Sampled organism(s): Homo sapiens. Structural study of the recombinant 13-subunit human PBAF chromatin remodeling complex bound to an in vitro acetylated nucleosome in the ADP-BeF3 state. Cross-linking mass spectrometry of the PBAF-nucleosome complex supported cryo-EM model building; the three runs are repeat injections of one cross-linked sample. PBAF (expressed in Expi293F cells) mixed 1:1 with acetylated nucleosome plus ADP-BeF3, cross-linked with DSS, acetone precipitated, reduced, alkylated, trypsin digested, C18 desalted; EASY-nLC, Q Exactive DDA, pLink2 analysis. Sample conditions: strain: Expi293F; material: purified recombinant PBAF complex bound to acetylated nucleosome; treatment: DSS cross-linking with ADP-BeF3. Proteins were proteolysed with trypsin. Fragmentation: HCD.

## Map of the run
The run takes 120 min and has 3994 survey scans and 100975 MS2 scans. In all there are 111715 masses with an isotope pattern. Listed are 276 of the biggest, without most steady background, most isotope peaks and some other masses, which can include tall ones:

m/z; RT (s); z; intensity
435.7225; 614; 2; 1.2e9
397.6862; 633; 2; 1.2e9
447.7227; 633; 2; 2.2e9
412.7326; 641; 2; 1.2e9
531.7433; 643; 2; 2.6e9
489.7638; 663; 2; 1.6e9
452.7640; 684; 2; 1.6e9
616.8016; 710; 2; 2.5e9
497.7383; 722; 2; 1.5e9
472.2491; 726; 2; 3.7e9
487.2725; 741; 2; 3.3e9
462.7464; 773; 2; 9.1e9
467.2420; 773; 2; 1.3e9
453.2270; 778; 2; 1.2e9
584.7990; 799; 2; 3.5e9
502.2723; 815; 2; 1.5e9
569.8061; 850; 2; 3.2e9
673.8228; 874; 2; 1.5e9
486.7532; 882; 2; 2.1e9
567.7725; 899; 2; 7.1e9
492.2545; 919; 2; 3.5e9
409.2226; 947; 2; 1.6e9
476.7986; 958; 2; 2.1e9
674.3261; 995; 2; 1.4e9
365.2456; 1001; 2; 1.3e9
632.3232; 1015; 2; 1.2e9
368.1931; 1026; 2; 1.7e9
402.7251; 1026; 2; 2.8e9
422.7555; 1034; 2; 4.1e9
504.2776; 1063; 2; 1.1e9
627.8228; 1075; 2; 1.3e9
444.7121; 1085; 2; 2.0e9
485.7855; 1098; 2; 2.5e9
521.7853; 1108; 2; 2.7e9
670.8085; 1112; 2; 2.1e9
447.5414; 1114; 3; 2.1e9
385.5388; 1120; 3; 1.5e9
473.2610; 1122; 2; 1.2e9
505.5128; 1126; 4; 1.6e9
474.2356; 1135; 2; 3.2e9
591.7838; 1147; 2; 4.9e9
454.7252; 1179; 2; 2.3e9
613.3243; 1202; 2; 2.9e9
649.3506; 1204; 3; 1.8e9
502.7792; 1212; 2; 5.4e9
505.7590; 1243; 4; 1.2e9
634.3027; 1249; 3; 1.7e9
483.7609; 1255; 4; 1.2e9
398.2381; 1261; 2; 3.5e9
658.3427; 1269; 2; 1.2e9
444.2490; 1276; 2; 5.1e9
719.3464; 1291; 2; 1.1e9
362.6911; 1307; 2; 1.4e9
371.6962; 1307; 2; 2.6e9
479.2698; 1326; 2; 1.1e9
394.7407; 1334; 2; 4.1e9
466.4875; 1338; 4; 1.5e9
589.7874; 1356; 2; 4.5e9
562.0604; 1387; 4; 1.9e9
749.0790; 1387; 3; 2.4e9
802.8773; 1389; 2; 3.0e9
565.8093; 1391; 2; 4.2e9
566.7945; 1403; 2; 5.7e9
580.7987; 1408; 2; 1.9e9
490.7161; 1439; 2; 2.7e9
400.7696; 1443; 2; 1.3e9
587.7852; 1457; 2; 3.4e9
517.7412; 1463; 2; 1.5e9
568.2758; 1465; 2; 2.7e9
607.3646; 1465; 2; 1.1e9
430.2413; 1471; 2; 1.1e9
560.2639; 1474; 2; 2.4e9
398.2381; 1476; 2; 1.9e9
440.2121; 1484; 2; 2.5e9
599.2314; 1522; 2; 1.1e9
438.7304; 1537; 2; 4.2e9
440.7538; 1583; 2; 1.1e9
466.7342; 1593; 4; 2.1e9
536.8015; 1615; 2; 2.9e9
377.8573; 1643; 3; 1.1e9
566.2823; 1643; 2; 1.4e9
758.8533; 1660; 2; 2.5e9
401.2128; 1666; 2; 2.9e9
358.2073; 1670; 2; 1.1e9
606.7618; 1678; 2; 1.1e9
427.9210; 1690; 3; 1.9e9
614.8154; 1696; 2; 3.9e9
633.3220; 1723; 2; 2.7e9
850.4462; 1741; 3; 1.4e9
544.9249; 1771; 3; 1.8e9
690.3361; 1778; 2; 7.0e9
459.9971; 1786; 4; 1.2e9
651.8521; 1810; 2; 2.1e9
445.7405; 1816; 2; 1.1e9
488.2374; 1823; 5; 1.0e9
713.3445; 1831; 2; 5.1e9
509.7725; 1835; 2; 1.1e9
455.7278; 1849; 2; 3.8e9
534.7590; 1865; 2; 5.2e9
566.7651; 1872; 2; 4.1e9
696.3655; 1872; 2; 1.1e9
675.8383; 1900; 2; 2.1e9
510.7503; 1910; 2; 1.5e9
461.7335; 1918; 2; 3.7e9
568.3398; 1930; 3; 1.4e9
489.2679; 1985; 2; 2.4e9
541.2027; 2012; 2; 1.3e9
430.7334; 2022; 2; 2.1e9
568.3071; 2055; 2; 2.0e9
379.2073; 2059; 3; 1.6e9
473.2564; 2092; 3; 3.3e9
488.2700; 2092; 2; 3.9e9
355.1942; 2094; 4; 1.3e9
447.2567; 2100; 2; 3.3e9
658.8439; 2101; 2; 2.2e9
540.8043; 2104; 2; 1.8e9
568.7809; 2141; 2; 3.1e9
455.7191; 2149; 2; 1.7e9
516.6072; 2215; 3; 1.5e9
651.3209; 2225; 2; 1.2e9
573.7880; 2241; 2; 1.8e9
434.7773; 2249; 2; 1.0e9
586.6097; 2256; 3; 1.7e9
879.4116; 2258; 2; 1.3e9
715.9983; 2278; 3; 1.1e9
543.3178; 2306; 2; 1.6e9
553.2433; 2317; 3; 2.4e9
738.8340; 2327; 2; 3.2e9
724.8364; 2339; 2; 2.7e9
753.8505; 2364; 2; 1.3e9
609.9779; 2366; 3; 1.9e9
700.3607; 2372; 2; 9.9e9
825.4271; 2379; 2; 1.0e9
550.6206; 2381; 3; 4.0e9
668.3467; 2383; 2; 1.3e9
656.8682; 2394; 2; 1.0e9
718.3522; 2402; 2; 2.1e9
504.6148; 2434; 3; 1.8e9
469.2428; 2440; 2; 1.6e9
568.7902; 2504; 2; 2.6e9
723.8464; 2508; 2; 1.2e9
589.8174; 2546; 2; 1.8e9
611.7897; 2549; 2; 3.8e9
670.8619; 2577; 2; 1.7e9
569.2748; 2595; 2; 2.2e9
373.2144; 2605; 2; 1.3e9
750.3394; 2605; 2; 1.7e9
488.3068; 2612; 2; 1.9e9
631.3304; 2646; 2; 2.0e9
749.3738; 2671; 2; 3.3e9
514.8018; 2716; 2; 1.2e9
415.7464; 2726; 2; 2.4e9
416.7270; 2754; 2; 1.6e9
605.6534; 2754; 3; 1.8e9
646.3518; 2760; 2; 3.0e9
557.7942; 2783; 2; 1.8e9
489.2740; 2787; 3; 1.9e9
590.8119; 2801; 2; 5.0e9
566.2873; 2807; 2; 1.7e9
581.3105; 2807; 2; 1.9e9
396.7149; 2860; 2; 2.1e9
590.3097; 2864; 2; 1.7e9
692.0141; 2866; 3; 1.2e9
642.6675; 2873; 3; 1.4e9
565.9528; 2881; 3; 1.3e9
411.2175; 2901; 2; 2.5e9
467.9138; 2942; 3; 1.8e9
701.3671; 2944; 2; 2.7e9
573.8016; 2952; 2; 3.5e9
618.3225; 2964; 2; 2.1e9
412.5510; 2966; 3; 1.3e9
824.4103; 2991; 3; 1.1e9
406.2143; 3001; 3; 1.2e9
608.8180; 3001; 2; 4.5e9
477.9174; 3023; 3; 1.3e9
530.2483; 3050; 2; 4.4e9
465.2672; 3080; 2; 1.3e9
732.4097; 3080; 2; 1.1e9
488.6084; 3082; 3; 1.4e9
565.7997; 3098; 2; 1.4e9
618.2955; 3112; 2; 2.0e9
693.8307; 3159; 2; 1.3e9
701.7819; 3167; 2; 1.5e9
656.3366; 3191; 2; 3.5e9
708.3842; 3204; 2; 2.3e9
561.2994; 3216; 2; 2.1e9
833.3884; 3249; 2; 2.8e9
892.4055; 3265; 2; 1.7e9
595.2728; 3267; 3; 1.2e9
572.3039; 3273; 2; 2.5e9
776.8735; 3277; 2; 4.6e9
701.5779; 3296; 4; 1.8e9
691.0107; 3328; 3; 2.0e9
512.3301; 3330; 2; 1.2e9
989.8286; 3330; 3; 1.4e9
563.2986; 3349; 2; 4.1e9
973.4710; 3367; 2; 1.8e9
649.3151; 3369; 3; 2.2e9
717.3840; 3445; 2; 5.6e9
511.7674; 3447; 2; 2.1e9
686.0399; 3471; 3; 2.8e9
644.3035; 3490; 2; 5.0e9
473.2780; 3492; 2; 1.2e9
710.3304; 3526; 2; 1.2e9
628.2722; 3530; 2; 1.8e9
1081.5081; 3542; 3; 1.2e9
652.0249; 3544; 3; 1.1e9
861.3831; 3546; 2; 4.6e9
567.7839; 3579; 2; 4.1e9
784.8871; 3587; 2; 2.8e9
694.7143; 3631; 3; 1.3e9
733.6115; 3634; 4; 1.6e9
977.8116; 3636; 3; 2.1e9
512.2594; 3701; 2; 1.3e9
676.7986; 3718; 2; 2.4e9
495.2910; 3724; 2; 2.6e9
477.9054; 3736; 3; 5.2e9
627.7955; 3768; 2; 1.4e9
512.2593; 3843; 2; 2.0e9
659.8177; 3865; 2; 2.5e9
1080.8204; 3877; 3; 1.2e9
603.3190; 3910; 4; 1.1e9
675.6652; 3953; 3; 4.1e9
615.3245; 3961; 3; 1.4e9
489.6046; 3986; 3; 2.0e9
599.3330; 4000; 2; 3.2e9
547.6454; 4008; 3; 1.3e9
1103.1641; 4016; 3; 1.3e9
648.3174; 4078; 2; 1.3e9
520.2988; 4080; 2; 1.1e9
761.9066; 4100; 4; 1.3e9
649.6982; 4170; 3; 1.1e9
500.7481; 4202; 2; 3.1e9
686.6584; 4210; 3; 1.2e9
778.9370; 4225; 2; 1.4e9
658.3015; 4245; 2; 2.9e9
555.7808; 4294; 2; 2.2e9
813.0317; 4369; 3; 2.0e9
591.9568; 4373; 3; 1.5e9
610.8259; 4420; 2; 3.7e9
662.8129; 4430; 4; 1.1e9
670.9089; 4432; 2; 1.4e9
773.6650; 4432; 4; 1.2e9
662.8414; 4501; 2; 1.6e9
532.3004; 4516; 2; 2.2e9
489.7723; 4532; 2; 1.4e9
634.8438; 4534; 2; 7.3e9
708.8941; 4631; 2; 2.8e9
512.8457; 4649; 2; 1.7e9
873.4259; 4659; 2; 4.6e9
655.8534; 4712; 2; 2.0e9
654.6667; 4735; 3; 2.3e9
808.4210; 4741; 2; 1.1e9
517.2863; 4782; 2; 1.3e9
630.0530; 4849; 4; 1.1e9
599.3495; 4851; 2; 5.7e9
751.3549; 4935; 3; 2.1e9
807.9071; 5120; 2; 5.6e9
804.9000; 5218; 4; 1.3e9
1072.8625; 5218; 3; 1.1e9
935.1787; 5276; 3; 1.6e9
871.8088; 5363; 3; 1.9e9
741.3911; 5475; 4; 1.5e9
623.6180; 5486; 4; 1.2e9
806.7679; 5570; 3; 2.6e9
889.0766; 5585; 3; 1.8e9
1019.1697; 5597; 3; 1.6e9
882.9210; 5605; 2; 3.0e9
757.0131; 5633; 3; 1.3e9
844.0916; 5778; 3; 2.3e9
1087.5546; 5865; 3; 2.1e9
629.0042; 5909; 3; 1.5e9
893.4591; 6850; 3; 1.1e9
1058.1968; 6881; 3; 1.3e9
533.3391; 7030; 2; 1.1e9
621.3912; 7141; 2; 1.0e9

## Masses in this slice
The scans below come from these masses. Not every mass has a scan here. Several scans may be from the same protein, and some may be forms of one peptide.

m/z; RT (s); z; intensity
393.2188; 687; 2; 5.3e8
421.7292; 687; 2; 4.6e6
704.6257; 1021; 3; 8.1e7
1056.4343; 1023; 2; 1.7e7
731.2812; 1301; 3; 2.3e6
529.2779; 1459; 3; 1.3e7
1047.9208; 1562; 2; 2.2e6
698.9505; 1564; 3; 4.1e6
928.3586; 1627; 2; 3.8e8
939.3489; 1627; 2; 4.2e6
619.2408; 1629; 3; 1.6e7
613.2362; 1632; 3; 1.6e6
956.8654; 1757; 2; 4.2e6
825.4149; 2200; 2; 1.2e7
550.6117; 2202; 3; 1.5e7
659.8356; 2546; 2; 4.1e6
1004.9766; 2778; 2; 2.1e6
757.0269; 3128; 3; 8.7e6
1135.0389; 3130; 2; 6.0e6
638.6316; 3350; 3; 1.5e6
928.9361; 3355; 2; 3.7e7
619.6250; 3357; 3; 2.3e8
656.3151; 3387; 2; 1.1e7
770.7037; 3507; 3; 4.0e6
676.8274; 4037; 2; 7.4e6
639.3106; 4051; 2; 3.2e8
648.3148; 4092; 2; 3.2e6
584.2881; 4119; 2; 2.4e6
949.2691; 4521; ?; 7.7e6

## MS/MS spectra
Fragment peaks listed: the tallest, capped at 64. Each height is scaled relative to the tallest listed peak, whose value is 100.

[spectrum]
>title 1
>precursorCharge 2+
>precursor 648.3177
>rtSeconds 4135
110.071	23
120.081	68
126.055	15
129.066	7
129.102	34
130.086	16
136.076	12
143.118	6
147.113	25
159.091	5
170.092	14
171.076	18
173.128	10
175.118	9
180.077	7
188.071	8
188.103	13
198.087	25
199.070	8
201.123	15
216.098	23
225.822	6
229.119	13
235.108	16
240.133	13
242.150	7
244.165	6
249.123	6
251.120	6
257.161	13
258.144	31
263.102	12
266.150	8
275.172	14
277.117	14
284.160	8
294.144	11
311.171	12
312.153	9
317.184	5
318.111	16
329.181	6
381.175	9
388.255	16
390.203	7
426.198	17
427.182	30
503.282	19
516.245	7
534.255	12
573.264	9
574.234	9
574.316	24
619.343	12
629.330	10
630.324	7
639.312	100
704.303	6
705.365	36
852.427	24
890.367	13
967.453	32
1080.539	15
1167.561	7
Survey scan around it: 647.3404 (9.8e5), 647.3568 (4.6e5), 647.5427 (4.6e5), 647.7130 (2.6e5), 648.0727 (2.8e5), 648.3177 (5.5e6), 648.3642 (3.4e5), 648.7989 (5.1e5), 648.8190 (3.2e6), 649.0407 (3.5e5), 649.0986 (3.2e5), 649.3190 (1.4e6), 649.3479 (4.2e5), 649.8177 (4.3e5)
Annotation: y1 147.113, y2 275.172, y3 388.255, y4 503.282, y5 574.316, y6 705.365, y7 852.427, y8 967.453, y9 1080.539, y10 1167.561, b2 216.098, b3 329.181, y1-H2O 129.102, y1-NH3 130.086, y2-H2O 257.161, y2-NH3 258.144, b2-H2O 198.087, b2-NH3 199.070, b3-H2O 311.171, b3-NH3 312.153, b4-H2O 426.198, b4-NH3 427.182, b5-H2O 573.264, b6-H2O 704.303, b8-H2O 890.367, a2 188.103, parent-H2O++ 639.312, int(SI-CO) 173.128, int(SI) 201.123, int(ID) 229.119, int(DF-CO) 235.108, int(LQ) 242.150, int(DF) 263.102, int(MAD) 318.111, immonium F 120.081
Best candidate: QSIDFMADLQK (99%)

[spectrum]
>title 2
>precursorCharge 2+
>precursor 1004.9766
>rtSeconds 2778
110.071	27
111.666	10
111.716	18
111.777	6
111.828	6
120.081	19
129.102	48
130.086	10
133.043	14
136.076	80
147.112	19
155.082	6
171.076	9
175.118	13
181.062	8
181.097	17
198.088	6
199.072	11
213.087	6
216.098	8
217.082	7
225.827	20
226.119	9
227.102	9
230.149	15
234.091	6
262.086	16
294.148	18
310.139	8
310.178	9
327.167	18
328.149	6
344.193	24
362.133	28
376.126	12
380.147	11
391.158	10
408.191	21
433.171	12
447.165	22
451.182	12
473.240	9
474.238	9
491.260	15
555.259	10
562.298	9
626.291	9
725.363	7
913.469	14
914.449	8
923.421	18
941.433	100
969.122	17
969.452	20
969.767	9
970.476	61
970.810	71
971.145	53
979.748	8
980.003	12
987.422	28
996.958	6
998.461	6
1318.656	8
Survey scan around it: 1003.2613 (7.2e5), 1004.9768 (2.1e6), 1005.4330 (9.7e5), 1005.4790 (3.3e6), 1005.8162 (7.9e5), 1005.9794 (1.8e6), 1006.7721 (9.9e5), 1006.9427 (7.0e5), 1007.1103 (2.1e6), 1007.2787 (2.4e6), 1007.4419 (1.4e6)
Annotation: y1 147.112, y2 310.178, y3 473.240, y7 913.469, y10 1318.656, b2 262.086, b3 376.126, b4 447.165, y1-H2O 129.102, y1-NH3 130.086, b15-NH3++ 923.421, a1 133.043, a2 234.091, int(PET-H2O) 310.139, int(PET) 328.149, immonium Y 136.076
Best candidate: C(+57.02)TNAMIYNKPETIYYK (99%)

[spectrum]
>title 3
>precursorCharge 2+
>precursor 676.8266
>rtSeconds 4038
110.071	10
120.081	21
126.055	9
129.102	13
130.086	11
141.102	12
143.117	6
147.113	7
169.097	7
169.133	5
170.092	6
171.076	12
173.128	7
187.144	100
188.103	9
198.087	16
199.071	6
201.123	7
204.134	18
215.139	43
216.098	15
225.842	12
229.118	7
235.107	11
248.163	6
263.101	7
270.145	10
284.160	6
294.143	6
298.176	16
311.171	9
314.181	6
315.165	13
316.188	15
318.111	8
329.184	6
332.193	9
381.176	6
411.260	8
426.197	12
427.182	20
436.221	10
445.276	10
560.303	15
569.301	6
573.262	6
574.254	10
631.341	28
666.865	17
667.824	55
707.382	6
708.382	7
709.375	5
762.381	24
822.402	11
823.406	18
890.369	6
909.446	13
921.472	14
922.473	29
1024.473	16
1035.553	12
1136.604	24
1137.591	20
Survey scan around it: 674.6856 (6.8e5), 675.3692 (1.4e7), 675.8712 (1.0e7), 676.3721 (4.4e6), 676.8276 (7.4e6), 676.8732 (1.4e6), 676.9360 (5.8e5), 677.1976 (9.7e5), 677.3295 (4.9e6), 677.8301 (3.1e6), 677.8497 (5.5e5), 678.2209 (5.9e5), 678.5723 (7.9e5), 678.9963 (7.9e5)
Annotation: none
Best candidate: no peptide assigned

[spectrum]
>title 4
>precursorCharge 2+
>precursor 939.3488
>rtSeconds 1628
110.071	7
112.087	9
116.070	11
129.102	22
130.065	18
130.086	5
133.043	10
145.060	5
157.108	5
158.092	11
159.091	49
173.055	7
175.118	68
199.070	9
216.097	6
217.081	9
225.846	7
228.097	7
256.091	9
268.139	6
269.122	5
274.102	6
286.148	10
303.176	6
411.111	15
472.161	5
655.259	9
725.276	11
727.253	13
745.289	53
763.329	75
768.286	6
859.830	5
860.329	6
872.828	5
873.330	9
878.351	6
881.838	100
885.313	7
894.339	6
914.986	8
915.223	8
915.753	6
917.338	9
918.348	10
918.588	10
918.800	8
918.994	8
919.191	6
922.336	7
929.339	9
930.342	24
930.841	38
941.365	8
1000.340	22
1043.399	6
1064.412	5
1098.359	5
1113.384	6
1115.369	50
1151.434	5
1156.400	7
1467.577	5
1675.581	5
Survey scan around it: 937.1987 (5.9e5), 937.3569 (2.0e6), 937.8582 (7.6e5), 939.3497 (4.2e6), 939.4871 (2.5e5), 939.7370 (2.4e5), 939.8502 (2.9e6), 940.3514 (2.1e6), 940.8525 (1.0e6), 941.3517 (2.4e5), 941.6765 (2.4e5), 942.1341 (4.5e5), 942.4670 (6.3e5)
Annotation: y1 175.118, y2 303.176, y6 763.329, y7 878.351, y9 1064.412, y10 1151.434, y13 1467.577, y16++ 881.838, b2 173.055, b3 274.102, b4 411.111, b7 727.253, b10 1000.340, b11 1115.369, y1-H2O 157.108, y1-NH3 158.092, y2-NH3 286.148, y7-H2O 860.329, y16-H2O++ 872.828, y16-NH3++ 873.330, b3-H2O 256.091, b11-NH3 1098.359, a2 145.060, parent-H2O++ 930.342, parent-NH3++ 930.841, int(SQ) 216.097, immonium R-NH3 112.087, immonium C(cam) 133.043, immonium W 159.091
Best candidate: DGTDTSQSGEDGGC(+57.02)WQR + a sodium ion in place of a proton (+21.982 Da) (site open) (90%)

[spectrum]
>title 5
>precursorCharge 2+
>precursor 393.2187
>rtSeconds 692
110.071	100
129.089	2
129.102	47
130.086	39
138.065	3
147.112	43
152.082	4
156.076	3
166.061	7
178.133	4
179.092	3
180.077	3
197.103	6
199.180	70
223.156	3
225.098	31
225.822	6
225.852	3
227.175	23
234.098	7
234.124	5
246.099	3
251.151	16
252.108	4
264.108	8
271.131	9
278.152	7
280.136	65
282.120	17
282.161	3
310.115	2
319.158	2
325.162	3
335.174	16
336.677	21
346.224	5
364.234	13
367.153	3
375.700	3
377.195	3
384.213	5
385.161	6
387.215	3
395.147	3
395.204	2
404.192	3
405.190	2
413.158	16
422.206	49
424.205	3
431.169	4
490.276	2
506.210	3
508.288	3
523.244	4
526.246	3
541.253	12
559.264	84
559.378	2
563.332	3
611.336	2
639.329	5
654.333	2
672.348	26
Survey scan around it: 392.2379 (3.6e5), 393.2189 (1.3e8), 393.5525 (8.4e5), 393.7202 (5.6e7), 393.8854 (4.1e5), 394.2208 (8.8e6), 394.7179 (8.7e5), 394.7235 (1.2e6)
Annotation: y1 147.112, y2 278.152, y3 335.174, y4 422.206, y5 559.264, y5++ 280.136, y6 672.348, y6++ 336.677, b2 227.175, b3 364.234, b5 508.288, b6 639.329, y1-H2O 129.102, y1-NH3 130.086, y4-H2O 404.192, y5-H2O 541.253, y5-H2O++ 271.131, y6-H2O 654.333, b3-H2O 346.224, b5-H2O 490.276, a2 199.180, a6 611.336, parent-H2O++ 384.213, int(HS-CO) 197.103, int(LH-CO) 223.156, int(HS) 225.098, int(LH) 251.151, int(HSG-H2O) 264.108, int(HSG) 282.120, int(LHSG) 395.204, int(HSGM) 413.158, immonium H 110.071
Best candidate: LLHSGMK (99%)

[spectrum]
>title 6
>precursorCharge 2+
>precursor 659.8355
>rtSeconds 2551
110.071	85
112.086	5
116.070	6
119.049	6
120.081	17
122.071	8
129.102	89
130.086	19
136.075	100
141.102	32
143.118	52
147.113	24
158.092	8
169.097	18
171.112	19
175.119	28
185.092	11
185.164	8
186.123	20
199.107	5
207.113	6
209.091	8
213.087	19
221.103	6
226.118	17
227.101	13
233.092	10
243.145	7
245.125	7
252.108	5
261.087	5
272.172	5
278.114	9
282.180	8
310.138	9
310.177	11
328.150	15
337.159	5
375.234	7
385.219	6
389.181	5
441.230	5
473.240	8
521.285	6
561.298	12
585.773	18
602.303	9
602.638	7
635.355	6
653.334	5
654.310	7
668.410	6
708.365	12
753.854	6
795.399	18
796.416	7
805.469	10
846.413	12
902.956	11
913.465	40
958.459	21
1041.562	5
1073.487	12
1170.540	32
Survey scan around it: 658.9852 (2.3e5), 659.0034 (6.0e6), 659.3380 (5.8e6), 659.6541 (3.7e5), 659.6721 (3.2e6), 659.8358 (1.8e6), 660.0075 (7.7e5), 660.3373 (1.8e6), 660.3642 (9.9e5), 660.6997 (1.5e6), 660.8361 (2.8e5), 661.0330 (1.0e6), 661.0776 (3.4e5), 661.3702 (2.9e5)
Against scan 2, this peptide measures about 690.28 Da lighter. Shared peaks include that scan's y1, y2, y3 and y7.
Annotation: y1 147.113, y2 310.177, y3 473.240, y7 913.465, y8 1041.562, y8++ 521.285, b2 278.114, y1-H2O 129.102, y1-NH3 130.086, b2-NH3 261.087, b3-NH3 389.181, int(PET-H2O) 310.138, int(PET) 328.150, immonium Y 136.075
Best candidate: YNKPETIYYK (99%)

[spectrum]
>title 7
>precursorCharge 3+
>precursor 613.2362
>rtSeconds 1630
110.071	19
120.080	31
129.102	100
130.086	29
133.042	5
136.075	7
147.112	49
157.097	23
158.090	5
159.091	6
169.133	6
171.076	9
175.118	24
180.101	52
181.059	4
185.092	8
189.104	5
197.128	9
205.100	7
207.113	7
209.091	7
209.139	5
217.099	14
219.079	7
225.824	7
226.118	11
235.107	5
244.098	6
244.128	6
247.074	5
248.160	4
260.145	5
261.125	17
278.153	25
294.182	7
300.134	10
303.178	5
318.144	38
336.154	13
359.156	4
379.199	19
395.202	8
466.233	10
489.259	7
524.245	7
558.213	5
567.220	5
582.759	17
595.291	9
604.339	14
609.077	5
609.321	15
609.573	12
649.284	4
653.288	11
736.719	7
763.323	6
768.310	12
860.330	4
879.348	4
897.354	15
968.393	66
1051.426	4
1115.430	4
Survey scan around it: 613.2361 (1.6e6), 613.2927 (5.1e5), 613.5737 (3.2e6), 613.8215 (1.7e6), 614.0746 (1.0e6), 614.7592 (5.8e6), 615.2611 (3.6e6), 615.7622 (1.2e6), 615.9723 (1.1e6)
Annotation: y1 175.118, y2 303.178, y3 489.259, y4 649.284, y6 763.323, y7 860.330, y10++ 567.220, y1-NH3 158.090, y10-H2O 1115.430, y10-H2O++ 558.213, immonium C(cam) 133.042, immonium W 159.091
Best candidate: DGTDTSQSGED(-18.01)GGC(+57.02)WQR (25%)

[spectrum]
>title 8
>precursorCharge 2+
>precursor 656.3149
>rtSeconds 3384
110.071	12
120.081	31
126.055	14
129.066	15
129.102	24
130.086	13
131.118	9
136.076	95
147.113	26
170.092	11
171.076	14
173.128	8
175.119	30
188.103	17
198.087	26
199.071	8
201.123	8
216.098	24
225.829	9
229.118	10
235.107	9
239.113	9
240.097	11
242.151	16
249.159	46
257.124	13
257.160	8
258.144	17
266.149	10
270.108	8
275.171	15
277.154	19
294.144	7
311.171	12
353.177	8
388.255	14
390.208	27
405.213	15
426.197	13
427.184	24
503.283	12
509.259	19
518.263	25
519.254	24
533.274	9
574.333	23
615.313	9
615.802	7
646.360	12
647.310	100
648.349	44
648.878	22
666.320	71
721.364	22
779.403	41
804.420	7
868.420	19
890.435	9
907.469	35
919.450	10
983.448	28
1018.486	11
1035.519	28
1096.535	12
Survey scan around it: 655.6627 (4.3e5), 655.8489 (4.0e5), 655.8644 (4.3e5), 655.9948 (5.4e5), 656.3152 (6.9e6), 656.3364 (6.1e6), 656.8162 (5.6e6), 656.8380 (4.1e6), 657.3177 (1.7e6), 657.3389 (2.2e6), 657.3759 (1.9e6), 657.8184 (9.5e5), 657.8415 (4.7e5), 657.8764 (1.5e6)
Relative to scan 1, the neutral mass is about 15.99 Da heavier. Recurring here: scan 1's b2, y1, y2, y3 and y4. Shifted by that mass: scan 1's y7 to 868.420, y8 to 983.448, y9 to 1096.535.
Annotation: y1 147.113, y2 275.171, y3 388.255, y4 503.283, y7 868.420, y8 983.448, y9 1096.535, b2 216.098, y1-H2O 129.102, y1-NH3 130.086, y2-H2O 257.160, y2-NH3 258.144, y7-CH4SO 804.420, y8-CH4SO 919.450, b2-H2O 198.087, b2-NH3 199.071, b3-H2O 311.171, b4-H2O 426.197, b4-NH3 427.184, a2 188.103, parent-H2O++ 647.310, immonium F 120.081
Best candidate: QSIDFM(+15.99)ADLQK (99%)
Another precursor seems to contribute: YLQQIFESQR (2+), giving y1 175.119, b2 277.154, y3 390.208, b3 405.213, y4 519.254, b4 533.274, b5 646.360, y5 666.320, y6 779.403, y7 907.469, y8 1035.519

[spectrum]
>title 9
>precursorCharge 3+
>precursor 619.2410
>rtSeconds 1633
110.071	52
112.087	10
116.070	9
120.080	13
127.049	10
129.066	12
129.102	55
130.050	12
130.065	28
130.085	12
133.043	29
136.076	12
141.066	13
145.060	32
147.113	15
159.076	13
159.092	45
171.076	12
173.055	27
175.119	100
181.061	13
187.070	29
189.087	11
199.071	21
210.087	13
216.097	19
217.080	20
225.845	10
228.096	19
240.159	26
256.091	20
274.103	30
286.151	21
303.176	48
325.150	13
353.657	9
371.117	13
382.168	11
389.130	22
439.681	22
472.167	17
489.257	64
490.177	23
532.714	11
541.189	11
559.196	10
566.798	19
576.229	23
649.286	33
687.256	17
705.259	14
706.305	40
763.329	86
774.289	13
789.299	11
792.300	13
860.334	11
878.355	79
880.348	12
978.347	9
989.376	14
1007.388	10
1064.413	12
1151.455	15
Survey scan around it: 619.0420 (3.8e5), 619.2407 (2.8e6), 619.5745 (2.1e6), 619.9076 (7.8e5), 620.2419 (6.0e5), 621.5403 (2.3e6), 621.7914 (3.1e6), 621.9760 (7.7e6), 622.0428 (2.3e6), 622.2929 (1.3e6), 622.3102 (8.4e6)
Relative to scan 4, this peptide measures about 21.98 Da lighter. The peaks in common include that scan's b2, b3, y1, y2, y6, y7, y9 and y10. Moved by the same mass: that scan's b4 to 389.130.
Annotation: y1 175.119, y2 303.176, y3 489.257, y4 649.286, y4++ 325.150, y5 706.305, y5++ 353.657, y6 763.329, y6++ 382.168, y7 878.355, y7++ 439.681, y8 1007.388, y9 1064.413, y9++ 532.714, y10 1151.455, y10++ 576.229, b2 173.055, b3 274.103, b4 389.130, b5 490.177, b8 792.300, y2-NH3 286.151, b3-H2O 256.091, b4-H2O 371.117, b5-H2O 472.167, b6-H2O 559.196, b7-H2O 687.256, b8-H2O 774.289, a2 145.060, int(GT-H2O) 141.066, int(GT) 159.076, int(TS-H2O) 171.076, int(GE) 187.070, int(TS) 189.087, int(TD-H2O) 199.071, int(SQ) 216.097, int(TD) 217.080, immonium R-NH3 112.087, immonium C(cam) 133.043, immonium W 159.092
Best candidate: DGTDTSQSGEDGGC(+57.02)WQR (99%)

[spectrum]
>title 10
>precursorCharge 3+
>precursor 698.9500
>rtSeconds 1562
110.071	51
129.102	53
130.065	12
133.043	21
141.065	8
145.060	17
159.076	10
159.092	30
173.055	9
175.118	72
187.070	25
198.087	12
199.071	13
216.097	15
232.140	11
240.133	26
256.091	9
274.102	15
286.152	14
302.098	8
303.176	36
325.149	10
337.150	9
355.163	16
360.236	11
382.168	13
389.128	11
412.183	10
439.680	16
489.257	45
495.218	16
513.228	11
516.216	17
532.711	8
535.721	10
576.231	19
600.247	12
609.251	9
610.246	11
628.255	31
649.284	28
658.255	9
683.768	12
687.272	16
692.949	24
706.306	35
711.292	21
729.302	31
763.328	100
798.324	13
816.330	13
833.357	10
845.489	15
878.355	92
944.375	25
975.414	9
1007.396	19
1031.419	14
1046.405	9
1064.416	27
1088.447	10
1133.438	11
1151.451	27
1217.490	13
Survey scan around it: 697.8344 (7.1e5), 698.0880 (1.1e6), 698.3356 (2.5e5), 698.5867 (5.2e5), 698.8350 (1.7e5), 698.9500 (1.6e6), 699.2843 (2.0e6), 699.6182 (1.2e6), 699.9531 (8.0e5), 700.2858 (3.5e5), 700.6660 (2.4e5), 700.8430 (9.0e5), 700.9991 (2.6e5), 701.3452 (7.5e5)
Relative to scan 9, the neutral mass is about 239.13 Da heavier. Recurring here: that scan's y6++, y7, y7++, y8, y9, y9++, y10 and y10++. Shifted by that mass: that scan's b2 to 412.183 (b4 here), b3 to 513.228 (b5 here), b4 to 628.255 (b6 here), b5 to 729.302 (b7 here), b8 to 1031.419 (b10 here).
Annotation: y1 175.118, y2 303.176, y3 489.257, y4 649.284, y4++ 325.149, y5 706.306, y6 763.328, y6++ 382.168, y7 878.355, y7++ 439.680, y8 1007.396, y9 1064.416, y9++ 532.711, y10 1151.451, y10++ 576.231, y12++ 683.768, b2 240.133, b3 355.163, b4 412.183, b5 513.228, b6 628.255, b7 729.302, b8 816.330, b10 1031.419, b10++ 516.216, b11 1088.447, b12 1217.490, b12++ 609.251, y2-NH3 286.152, y9-H2O 1046.405, y10-H2O 1133.438, b3-H2O 337.150, b5-H2O 495.218, b6-H2O 610.246, b7-H2O 711.292, b8-H2O 798.324, b11-H2O++ 535.721, b12-H2O++ 600.247, parent-H2O+++ 692.949, int(GT-H2O) 141.065, int(SG) 145.060, int(GT) 159.076, int(DG) 173.055, int(GE) 187.070, int(SQ-H2O) 198.087, int(SQ) 216.097, int(DGT-H2O) 256.091, int(DGT) 274.102, int(GED) 302.098, int(DGTD) 389.128, immonium C(cam) 133.043, immonium W 159.092
Best candidate: (-17.03)-QKDGTDTSQSGEDGGC(+57.02)WQR (99%)

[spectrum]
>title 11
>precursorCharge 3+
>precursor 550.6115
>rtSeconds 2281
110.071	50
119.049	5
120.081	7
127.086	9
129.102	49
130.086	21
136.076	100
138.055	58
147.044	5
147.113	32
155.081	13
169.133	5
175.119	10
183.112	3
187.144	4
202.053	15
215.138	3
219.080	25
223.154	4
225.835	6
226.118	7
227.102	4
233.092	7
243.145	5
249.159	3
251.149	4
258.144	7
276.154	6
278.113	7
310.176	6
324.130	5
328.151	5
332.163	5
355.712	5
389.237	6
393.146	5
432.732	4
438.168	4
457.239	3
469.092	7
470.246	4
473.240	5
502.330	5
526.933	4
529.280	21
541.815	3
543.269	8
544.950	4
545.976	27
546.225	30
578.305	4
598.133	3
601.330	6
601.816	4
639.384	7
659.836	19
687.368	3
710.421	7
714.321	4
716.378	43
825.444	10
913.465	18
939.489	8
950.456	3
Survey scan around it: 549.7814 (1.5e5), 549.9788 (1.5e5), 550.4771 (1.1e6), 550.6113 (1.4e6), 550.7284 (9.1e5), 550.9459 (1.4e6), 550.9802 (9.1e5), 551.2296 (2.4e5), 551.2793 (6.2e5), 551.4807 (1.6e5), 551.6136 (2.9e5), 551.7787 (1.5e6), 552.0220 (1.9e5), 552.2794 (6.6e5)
Compared with scan 6, this peptide measures about 331.16 Da heavier. Recurring here: scan 6's y1, y2, y3 and y7.
Annotation: y1 147.113, y2 310.176, y3 473.240, y5 687.368, y7 913.465, y7++ 457.239, y9++ 578.305, y10++ 659.836, y11++ 716.378, y12+++ 526.933, b2 219.080, b3 332.163, y1-H2O 129.102, y1-NH3 130.086, b2-CH4SO 155.081, parent-CH4SO+++ 529.280, int(PET) 328.151, immonium Y 136.076
Best candidate: AM(+15.99)IYNKPETIYYK (99%)

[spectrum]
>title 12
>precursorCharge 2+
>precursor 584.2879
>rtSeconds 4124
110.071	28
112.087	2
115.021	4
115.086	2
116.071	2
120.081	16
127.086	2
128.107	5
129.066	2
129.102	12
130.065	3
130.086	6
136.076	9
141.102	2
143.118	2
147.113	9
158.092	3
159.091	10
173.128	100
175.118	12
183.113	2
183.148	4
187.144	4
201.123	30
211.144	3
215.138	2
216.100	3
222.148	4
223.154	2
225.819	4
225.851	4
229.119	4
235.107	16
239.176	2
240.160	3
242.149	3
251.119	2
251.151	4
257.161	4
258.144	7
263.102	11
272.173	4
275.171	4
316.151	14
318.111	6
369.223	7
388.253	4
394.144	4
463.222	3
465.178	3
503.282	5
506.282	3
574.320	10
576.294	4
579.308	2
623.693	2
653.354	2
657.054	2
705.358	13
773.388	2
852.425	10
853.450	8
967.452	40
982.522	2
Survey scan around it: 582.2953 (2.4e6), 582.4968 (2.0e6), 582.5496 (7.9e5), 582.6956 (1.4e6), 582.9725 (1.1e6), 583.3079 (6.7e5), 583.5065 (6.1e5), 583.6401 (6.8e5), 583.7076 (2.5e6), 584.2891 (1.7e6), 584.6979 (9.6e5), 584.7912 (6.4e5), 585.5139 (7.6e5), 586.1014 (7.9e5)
Compared with scan 1, the neutral mass is about 128.06 Da lighter. Shared peaks include scan 1's y1, y2, y3, y4, y5, y6, y7 and y8. Shifted by that mass: scan 1's b3 to 201.123 (b2 here).
Annotation: y1 147.113, y2 275.171, y3 388.253, y4 503.282, y5 574.320, y6 705.358, y7 852.425, y8 967.452, b2 201.123, b3 316.151, b4 463.222, y1-H2O 129.102, y1-NH3 130.086, y2-H2O 257.161, y2-NH3 258.144, b2-H2O 183.113, a2 173.128, int(ID) 229.119, int(DF-CO) 235.107, int(LQ) 242.149, int(DF) 263.102, int(MAD) 318.111, int(DFM) 394.144, int(DFMA) 465.178, immonium F 120.081
Best candidate: SIDFMADLQK (99%)

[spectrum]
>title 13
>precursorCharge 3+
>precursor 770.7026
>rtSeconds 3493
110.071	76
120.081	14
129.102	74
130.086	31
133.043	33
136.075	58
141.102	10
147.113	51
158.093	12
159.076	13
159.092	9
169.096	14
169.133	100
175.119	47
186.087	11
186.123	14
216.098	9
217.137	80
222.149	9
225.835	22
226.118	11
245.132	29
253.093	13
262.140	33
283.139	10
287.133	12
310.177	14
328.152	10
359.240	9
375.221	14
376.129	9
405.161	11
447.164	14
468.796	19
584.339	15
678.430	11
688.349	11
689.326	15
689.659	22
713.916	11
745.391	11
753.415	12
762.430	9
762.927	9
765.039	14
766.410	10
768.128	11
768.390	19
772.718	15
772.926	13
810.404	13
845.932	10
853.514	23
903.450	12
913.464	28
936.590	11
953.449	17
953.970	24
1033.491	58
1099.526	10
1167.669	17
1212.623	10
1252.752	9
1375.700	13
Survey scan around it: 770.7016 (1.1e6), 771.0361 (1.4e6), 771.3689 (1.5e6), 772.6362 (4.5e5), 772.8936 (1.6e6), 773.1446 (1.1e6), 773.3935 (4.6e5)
Compared with scan 2, the neutral mass is about 301.15 Da heavier. Shared peaks include that scan's y1, y2 and y7.
Annotation: y1 147.113, y2 310.177, y7 913.464, y9 1212.623, y10 1375.700, y10++ 688.349, y12++ 810.404, y13++ 845.932, y16++ 1033.491, y16+++ 689.326, b2 245.132, b3 405.161, y1-H2O 129.102, y1-NH3 130.086, a2 217.137, parent-NH3+++ 765.039, int(TNA) 287.133, int(PET) 328.152, int(C(+57.02)TN) 376.129, int(C(+57.02)TNA) 447.164, immonium C(cam) 133.043, immonium Y 136.075, y16+++ iso1 689.659
Best candidate: LMC(+57.02)TNAMIYNK(+57.02)PETIYYK (70%)

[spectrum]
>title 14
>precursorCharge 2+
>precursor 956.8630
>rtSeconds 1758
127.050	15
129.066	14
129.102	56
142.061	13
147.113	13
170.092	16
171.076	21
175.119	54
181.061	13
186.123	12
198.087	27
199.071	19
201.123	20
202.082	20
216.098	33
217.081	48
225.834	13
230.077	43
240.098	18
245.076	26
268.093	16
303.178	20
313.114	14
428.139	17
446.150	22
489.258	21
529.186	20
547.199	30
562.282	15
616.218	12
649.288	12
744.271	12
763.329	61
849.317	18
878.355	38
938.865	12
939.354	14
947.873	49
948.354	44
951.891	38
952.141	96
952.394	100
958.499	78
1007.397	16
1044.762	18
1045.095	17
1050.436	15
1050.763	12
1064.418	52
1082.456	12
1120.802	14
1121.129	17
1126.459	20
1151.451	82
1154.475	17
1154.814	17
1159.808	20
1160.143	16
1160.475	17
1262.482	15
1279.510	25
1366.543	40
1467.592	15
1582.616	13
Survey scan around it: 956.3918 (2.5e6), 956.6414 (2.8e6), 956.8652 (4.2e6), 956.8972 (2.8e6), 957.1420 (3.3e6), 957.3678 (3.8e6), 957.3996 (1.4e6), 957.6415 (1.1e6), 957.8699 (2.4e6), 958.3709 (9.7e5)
Annotation: y1 175.119, y2 303.178, y3 489.258, y4 649.288, y6 763.329, y7 878.355, y8 1007.397, y9 1064.418, y10 1151.451, y11 1279.510, y12 1366.543, y13 1467.592, y14 1582.616, b2 230.077, b4 446.150, b5 547.199, b8 849.317, y11-NH3 1262.482, b3-H2O 313.114, b4-H2O 428.139, b5-H2O 529.186, b6-H2O 616.218, b7-H2O 744.271, a2 202.082, parent-H2O++ 947.873, parent-NH3++ 948.354, int(SQ-H2O) 198.087, int(TD-H2O) 199.071, int(SQ) 216.098, int(TD) 217.081, int(ED) 245.076
Best candidate: (+57.02)-DGTDTSQSGEDGGC(+57.02)WQR (25%); else D(+57.02)GTDTSQSGEDGGC(+57.02)WQR (10%)

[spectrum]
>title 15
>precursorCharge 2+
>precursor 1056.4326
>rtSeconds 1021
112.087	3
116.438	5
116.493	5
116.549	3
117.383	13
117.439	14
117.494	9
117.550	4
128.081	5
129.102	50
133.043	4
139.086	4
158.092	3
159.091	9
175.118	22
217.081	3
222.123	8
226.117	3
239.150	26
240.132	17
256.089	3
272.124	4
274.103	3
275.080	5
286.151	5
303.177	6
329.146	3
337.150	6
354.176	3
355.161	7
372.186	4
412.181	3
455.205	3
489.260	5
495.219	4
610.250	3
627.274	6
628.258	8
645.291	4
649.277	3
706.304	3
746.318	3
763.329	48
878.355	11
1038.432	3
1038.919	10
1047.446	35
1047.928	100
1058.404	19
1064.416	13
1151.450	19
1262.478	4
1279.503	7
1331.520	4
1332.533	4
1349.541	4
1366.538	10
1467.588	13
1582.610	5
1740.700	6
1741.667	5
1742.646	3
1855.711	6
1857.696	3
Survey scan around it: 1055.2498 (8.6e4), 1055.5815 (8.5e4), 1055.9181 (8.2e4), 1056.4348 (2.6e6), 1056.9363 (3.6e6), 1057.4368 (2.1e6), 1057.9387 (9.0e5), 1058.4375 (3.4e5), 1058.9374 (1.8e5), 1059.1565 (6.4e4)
Against scan 10, the neutral mass is about 17.02 Da heavier. The peaks in common include scan 10's y2, y3, y4, y5, y6, y7, y9 and y10. Shifted by that mass: scan 10's b3 to 372.186, b6 to 645.291.
Annotation: y1 175.118, y2 303.177, y3 489.260, y4 649.277, y5 706.304, y6 763.329, y7 878.355, y9 1064.416, y10 1151.450, y11 1279.503, y12 1366.538, y13 1467.588, y14 1582.610, y16 1740.700, y17 1855.711, b3 372.186, b6 645.291, b13 1349.541, y1-NH3 158.092, y2-NH3 286.151, y11-NH3 1262.478, b2-H2O 239.150, b2-NH3 240.132, b3-H2O 354.176, b3-NH3 355.161, b4-NH3 412.181, b6-H2O 627.274, b6-NH3 628.258, b13-H2O 1331.520, b13-NH3 1332.533, parent-NH3++ 1047.928, int(TD) 217.081, int(DGT) 274.103, int(GGC(+57.02)) 275.080, immonium R-NH3 112.087, immonium C(cam) 133.043, immonium W 159.091
Best candidate: QKDGTDTSQSGEDGGC(+57.02)WQR (99%)

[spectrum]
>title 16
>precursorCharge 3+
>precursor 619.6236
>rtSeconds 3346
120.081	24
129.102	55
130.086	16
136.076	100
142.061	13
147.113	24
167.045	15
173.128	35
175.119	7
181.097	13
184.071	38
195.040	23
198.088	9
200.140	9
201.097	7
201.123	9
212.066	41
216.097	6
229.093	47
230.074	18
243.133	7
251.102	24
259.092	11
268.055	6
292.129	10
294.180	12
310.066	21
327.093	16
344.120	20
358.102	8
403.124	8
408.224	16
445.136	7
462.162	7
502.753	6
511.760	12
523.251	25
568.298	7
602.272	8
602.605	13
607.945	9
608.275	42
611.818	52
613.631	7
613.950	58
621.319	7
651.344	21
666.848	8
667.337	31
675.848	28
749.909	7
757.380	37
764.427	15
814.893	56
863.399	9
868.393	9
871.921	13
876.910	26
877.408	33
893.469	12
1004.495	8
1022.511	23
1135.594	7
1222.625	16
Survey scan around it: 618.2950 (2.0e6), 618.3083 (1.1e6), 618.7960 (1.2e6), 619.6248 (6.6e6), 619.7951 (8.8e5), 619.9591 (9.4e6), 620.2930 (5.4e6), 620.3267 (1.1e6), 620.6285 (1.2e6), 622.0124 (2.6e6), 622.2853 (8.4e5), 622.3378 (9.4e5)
Annotation: y1 147.113, y2 294.180, y3 408.224, y4 523.251, y5 651.344, y6 764.427, y7 893.469, y8 1022.511, y8++ 511.760, y9 1135.594, y9++ 568.298, y10 1222.625, y10++ 611.818, y11++ 675.848, y12++ 757.380, y13++ 814.893, y14++ 871.921, b2 229.093, b3 344.120, y1-H2O 129.102, y1-NH3 130.086, y8-H2O 1004.495, y8-H2O++ 502.753, y11-H2O++ 666.848, y11-NH3++ 667.337, y14-NH3++ 863.399, b2-NH3 212.066, b3-NH3 327.093, a2 201.097, parent-NH3+++ 613.950, int(SI-CO) 173.128, int(QS-H2O) 198.088, int(SI) 201.123, int(QS) 216.097, int(ND) 230.074, int(IE) 243.133, int(EE) 259.092, int(YQ) 292.129, immonium F 120.081, immonium Y 136.076
Best candidate: NNDYQSIEELKDNFK (99%)

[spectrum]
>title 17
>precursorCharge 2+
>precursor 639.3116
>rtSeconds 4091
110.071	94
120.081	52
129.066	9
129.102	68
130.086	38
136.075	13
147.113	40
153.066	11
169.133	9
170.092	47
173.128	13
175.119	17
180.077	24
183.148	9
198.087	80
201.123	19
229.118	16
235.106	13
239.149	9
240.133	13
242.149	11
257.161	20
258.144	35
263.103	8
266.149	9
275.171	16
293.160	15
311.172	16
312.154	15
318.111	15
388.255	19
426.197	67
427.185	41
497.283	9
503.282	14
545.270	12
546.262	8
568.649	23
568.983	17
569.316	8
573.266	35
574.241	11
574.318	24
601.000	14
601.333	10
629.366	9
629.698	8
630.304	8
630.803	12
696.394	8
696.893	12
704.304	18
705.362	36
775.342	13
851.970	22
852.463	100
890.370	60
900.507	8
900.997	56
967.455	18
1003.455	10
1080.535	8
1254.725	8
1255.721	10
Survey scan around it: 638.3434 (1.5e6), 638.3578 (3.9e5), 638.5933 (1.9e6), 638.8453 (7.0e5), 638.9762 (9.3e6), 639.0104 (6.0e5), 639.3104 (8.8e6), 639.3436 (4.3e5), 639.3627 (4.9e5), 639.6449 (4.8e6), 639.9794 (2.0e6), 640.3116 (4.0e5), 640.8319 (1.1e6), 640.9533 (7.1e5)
Compared with scan 1, this peptide measures about 18.01 Da lighter. The peaks in common include that scan's y1, y2, y3, y4, y5, y6, y8 and y9. Shifted by that mass: that scan's b2 to 198.087, b3 to 311.172.
Annotation: y1 147.113, y2 275.171, y3 388.255, y4 503.282, y5 574.318, y6 705.362, y8 967.455, y9 1080.535, b2 198.087, b3 311.172, b4 426.197, b5 573.266, b6 704.304, b7 775.342, b8 890.370, b9 1003.455, y1-H2O 129.102, y1-NH3 130.086, y2-H2O 257.161, y2-NH3 258.144, b2-H2O 180.077, b3-H2O 293.160, a2 170.092, a5 545.270, parent-H2O++ 630.304, parent-NH3++ 630.803, int(ID-CO) 201.123, int(ID) 229.118, int(DF-CO) 235.106, int(LQ) 242.149, int(DF) 263.103, int(MAD) 318.111, immonium F 120.081
Best candidate: QS(-18.01)IDFMADLQK (90%)

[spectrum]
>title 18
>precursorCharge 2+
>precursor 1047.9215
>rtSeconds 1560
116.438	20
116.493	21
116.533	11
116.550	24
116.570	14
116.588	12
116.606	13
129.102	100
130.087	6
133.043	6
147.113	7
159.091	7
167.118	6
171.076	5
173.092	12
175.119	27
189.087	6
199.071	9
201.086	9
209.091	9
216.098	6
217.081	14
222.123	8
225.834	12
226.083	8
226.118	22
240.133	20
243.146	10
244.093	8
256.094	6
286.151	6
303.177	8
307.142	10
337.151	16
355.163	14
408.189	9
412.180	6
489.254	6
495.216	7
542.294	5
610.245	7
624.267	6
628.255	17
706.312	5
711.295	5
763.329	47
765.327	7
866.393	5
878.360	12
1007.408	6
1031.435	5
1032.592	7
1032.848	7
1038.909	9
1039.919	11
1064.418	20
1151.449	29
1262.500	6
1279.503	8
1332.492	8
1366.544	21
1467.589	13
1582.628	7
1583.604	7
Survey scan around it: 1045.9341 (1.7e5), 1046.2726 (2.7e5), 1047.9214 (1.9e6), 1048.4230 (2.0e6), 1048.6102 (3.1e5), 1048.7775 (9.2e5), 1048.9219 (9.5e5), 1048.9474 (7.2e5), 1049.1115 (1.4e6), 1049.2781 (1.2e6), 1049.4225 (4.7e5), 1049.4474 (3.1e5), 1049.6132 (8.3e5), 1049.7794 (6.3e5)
Same neutral mass as scan 10, at another charge and at about the same time. Recurring here: that scan's y2, y3, y5, y6, y7, y8, y9 and y10.
Annotation: y1 175.119, y2 303.177, y3 489.254, y5 706.312, y6 763.329, y7 878.360, y8 1007.408, y9 1064.418, y10 1151.449, y11 1279.503, y12 1366.544, y13 1467.589, y14 1582.628, b2 240.133, b3 355.163, b4 412.180, b6 628.255, b10 1031.435, y2-NH3 286.151, y11-NH3 1262.500, b2-H2O 222.123, b3-H2O 337.151, b5-H2O 495.216, b6-H2O 610.245, b7-H2O 711.295, parent-H2O++ 1038.909, int(TS-H2O) 171.076, int(TS) 189.087, int(TD-H2O) 199.071, int(SQ) 216.098, int(TD) 217.081, immonium C(cam) 133.043, immonium W 159.091
Best candidate: (-17.03)-QKDGTDTSQSGEDGGC(+57.02)WQR (99%)

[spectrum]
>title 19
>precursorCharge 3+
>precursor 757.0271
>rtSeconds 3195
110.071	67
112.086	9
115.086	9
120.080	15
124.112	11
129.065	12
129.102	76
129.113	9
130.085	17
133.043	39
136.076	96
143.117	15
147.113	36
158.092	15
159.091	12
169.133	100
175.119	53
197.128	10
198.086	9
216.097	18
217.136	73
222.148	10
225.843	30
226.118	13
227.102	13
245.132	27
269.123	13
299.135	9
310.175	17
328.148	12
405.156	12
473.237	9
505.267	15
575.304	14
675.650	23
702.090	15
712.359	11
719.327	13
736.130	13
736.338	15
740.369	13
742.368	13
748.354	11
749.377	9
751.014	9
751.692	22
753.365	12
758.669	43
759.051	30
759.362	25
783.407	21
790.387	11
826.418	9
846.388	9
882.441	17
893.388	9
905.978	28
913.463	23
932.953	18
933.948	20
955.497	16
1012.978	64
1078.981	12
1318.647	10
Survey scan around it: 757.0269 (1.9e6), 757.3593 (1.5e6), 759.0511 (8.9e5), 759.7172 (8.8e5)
Compared with scan 11, this peptide measures about 619.25 Da heavier. The peaks in common include scan 11's y1, y2, y3 and y7.
Annotation: y1 147.113, y2 310.175, y3 473.237, y7 913.463, y10 1318.647, y14++ 882.441, y15++ 932.953, y16++ 1012.978, y16+++ 675.650, y17+++ 719.327, b2 245.132, b3 405.156, y1-H2O 129.102, y1-NH3 130.085, a2 217.136, parent-H2O+++ 751.014, int(PET) 328.148, immonium C(cam) 133.043, immonium Y 136.076
Best candidate: LMC(+57.02)TNAM(+15.99)IYNKPETIYYK (90%)

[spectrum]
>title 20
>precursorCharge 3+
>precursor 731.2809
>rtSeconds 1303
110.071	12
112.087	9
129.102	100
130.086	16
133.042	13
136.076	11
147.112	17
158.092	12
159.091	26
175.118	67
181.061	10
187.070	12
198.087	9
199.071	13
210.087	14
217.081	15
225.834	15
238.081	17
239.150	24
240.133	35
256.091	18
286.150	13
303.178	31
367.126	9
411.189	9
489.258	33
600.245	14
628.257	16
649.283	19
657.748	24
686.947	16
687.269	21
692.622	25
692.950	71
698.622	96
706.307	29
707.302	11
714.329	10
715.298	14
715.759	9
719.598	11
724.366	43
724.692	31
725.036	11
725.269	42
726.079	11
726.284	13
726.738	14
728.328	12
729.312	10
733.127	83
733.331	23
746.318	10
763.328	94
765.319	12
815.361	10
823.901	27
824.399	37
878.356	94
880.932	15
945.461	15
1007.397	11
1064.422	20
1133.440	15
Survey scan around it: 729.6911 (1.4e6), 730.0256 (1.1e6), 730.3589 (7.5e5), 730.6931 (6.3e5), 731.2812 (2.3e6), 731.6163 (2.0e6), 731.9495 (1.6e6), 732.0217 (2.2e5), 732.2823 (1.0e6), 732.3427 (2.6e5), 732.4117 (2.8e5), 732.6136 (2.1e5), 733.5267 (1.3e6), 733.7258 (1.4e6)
Compared with scan 15, the neutral mass is about 79.97 Da heavier. The peaks in common include that scan's y1, y2, y3, y4, y5, y6, y7 and y9.
Annotation: y1 175.118, y2 303.178, y3 489.258, y4 649.283, y5 706.307, y6 763.328, y7 878.356, y8 1007.397, y9 1064.422, b7 746.318, b12++ 657.748, y1-NH3 158.092, y2-NH3 286.150, y10-H3PO4 1133.440, b2-H2O 239.150, b2-NH3 240.133, b6-NH3 628.257, b7-H2O 728.328, b7-NH3 729.312, b8-H2O 815.361, parent-H3PO4+++ 698.622, parent-H2O+++ 725.269, int(GE) 187.070, int(TD-H2O) 199.071, int(TD) 217.081, immonium R-NH3 112.087, immonium C(cam) 133.042, immonium W 159.091
Best candidate: QKDGTDTSQS(+79.97)GEDGGC(+57.02)WQR (80%); else QKDGTDTS(+79.97)QSGEDGGC(+57.02)WQR (15%)

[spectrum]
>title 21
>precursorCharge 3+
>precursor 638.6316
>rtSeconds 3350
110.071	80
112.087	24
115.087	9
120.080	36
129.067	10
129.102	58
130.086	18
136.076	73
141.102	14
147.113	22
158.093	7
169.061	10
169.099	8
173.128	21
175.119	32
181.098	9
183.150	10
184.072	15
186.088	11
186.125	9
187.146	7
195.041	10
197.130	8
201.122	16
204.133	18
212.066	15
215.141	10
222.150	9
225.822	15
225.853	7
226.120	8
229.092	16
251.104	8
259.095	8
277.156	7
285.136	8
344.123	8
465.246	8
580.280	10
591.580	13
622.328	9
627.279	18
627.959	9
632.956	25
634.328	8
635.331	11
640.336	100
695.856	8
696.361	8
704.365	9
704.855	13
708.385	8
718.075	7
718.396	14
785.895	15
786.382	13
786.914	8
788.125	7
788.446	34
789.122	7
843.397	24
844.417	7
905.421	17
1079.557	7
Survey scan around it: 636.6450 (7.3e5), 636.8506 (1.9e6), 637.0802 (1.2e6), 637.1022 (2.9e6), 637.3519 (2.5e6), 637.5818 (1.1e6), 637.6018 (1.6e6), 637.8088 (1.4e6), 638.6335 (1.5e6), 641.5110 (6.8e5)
Annotation: y1 147.113, y4 580.280, y5 708.385, y8 1079.557, y10++ 640.336, y11++ 704.365, y12++ 785.895, y13++ 843.397, b2 229.092, b3 344.123, y1-H2O 129.102, y1-NH3 130.086, y2-NH3 277.156, y11-NH3++ 695.856, b2-NH3 212.066, parent-NH3+++ 632.956, immonium F 120.080, immonium Y 136.076, y11-NH3++ iso1 696.361
Best candidate: NNDYQSIEELKD(+57.02)NFK (40%); else NNDYQSIEELK(+57.02)DNFK (15%); else NNDYQSIEELKDNFK(+57.02) (5%)

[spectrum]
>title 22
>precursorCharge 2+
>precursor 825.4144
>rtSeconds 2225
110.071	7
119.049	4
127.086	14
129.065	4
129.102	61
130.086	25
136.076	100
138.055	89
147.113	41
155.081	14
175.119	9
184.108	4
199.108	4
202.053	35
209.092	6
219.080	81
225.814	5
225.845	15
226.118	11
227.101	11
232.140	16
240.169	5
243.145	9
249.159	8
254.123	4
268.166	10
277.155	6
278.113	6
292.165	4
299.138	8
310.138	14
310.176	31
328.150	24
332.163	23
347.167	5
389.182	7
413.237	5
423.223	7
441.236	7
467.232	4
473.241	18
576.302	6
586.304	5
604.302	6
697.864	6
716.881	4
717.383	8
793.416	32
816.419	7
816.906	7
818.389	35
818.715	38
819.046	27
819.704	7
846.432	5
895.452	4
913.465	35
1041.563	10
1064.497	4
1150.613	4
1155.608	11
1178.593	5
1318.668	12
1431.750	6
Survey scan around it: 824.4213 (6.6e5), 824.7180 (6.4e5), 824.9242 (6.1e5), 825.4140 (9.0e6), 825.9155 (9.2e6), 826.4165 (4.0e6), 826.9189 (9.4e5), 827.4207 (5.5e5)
Same neutral mass as scan 11, at another charge. Shared peaks include scan 11's b2, b3, y1, y2, y3 and y7.
Annotation: y1 147.113, y2 310.176, y3 473.241, y6 816.419, y7 913.465, y8 1041.563, y9 1155.608, y10 1318.668, y11 1431.750, b2 219.080, b3 332.163, y1-H2O 129.102, y1-NH3 130.086, y2-H2O 292.165, y7-H2O 895.452, b2-CH4SO 155.081, b3-CH4SO 268.166, parent-CH4SO++ 793.416, parent-NH3++ 816.906, int(PET-H2O) 310.138, int(PET) 328.150, int(PETI) 441.236, immonium Y 136.076
Best candidate: AM(+15.99)IYNKPETIYYK (99%)

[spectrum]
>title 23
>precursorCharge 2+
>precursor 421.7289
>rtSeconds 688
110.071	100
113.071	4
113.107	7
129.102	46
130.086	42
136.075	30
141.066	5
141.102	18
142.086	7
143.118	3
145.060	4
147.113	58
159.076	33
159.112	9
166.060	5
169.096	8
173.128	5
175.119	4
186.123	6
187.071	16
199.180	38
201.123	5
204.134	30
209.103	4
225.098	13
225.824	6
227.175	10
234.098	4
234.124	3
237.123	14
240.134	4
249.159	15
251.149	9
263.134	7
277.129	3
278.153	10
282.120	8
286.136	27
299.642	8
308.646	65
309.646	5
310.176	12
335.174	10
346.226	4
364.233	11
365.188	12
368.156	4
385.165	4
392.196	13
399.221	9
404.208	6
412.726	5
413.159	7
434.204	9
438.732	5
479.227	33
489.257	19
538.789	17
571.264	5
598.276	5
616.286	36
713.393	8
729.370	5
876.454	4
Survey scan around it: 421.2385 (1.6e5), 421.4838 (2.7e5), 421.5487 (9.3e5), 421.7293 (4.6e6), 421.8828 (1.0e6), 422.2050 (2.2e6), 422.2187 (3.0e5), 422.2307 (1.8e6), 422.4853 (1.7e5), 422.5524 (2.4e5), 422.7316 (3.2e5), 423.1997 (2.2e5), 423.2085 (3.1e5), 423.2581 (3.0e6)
Against scan 5, this peptide measures about 57.02 Da heavier. Recurring here: that scan's b2, b3 and y1. Shifted by that mass, divided by the ion's charge: that scan's y2 to 335.174, y3 to 392.196, y4 to 479.227, y5 to 616.286, y5++ to 308.646.
Annotation: y1 147.113, y2 335.174, y3 392.196, y4 479.227, y5 616.286, y5++ 308.646, y6 729.370, y6++ 365.188, b2 227.175, b3 364.233, y1-H2O 129.102, y1-NH3 130.086, y5-H2O 598.276, y5-H2O++ 299.642, b3-H2O 346.226, a2 199.180, parent-H2O++ 412.726, int(SG) 145.060, int(HS) 225.098, int(LH) 251.149, int(HSG) 282.120, immonium H 110.071
Best candidate: LLHSGM(+57.02)K (70%)

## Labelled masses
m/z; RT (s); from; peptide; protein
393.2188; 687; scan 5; LLHSGMK; BRD7
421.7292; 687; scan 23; LLHSGM(+57.02)K (uncertain); BRD7, if the peptide is right
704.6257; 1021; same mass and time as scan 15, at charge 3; QKDGTDTSQSGEDGGC(+57.02)WQR; BRD7
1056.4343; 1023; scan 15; QKDGTDTSQSGEDGGC(+57.02)WQR; BRD7
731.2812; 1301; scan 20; QKDGTDTSQS(+79.97)GEDGGC(+57.02)WQR (site uncertain); BRD7
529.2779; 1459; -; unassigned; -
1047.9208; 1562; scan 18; (-17.03)-QKDGTDTSQSGEDGGC(+57.02)WQR; BRD7
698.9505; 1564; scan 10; (-17.03)-QKDGTDTSQSGEDGGC(+57.02)WQR; BRD7
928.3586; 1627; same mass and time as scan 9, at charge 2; DGTDTSQSGEDGGC(+57.02)WQR; BRD7
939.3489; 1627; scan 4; DGTDTSQSGEDGGC(+57.02)WQR and a sodium ion in place of a proton (+21.982 Da), position not fixed by the fragments; BRD7
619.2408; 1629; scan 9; DGTDTSQSGEDGGC(+57.02)WQR; BRD7
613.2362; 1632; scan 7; DGTDTSQSGED(-18.01)GGC(+57.02)WQR (only a guess); BRD7, if the peptide is right
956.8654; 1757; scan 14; (+57.02)-DGTDTSQSGEDGGC(+57.02)WQR (only a guess); BRD7, if the peptide is right
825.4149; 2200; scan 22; AM(+15.99)IYNKPETIYYK; BRD7
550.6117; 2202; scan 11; AM(+15.99)IYNKPETIYYK; BRD7
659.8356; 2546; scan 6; YNKPETIYYK; BRD7
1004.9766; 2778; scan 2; C(+57.02)TNAMIYNKPETIYYK; BRD7
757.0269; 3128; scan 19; LMC(+57.02)TNAM(+15.99)IYNKPETIYYK; BRD7
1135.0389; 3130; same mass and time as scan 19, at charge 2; LMC(+57.02)TNAM(+15.99)IYNKPETIYYK; BRD7
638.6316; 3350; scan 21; NNDYQSIEELKD(+57.02)NFK (only a guess); BRD7, if the peptide is right
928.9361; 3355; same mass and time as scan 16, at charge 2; NNDYQSIEELKDNFK; BRD7
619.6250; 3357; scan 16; NNDYQSIEELKDNFK; BRD7
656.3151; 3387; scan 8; QSIDFM(+15.99)ADLQK; BRD7
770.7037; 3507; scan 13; LMC(+57.02)TNAMIYNK(+57.02)PETIYYK (uncertain); BRD7, if the peptide is right
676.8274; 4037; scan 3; unassigned; -
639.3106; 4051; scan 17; QS(-18.01)IDFMADLQK; BRD7
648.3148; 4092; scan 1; QSIDFMADLQK; BRD7
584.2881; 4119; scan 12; SIDFMADLQK; BRD7
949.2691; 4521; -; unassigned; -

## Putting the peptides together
- Scans 1, 2, 4, 5, 6, 8, 9, 10, 11, 12, 15, 16, 17, 18, 19, 20 and 22: 10 peptides of Bromodomain-containing protein 7 (BRD7, Q9NPI1). These scans cover residues 187-219, 224-230, 242-252 and 256-274 of its 651 residues. Scans 7, 13, 14, 21 and 23 may belong here too.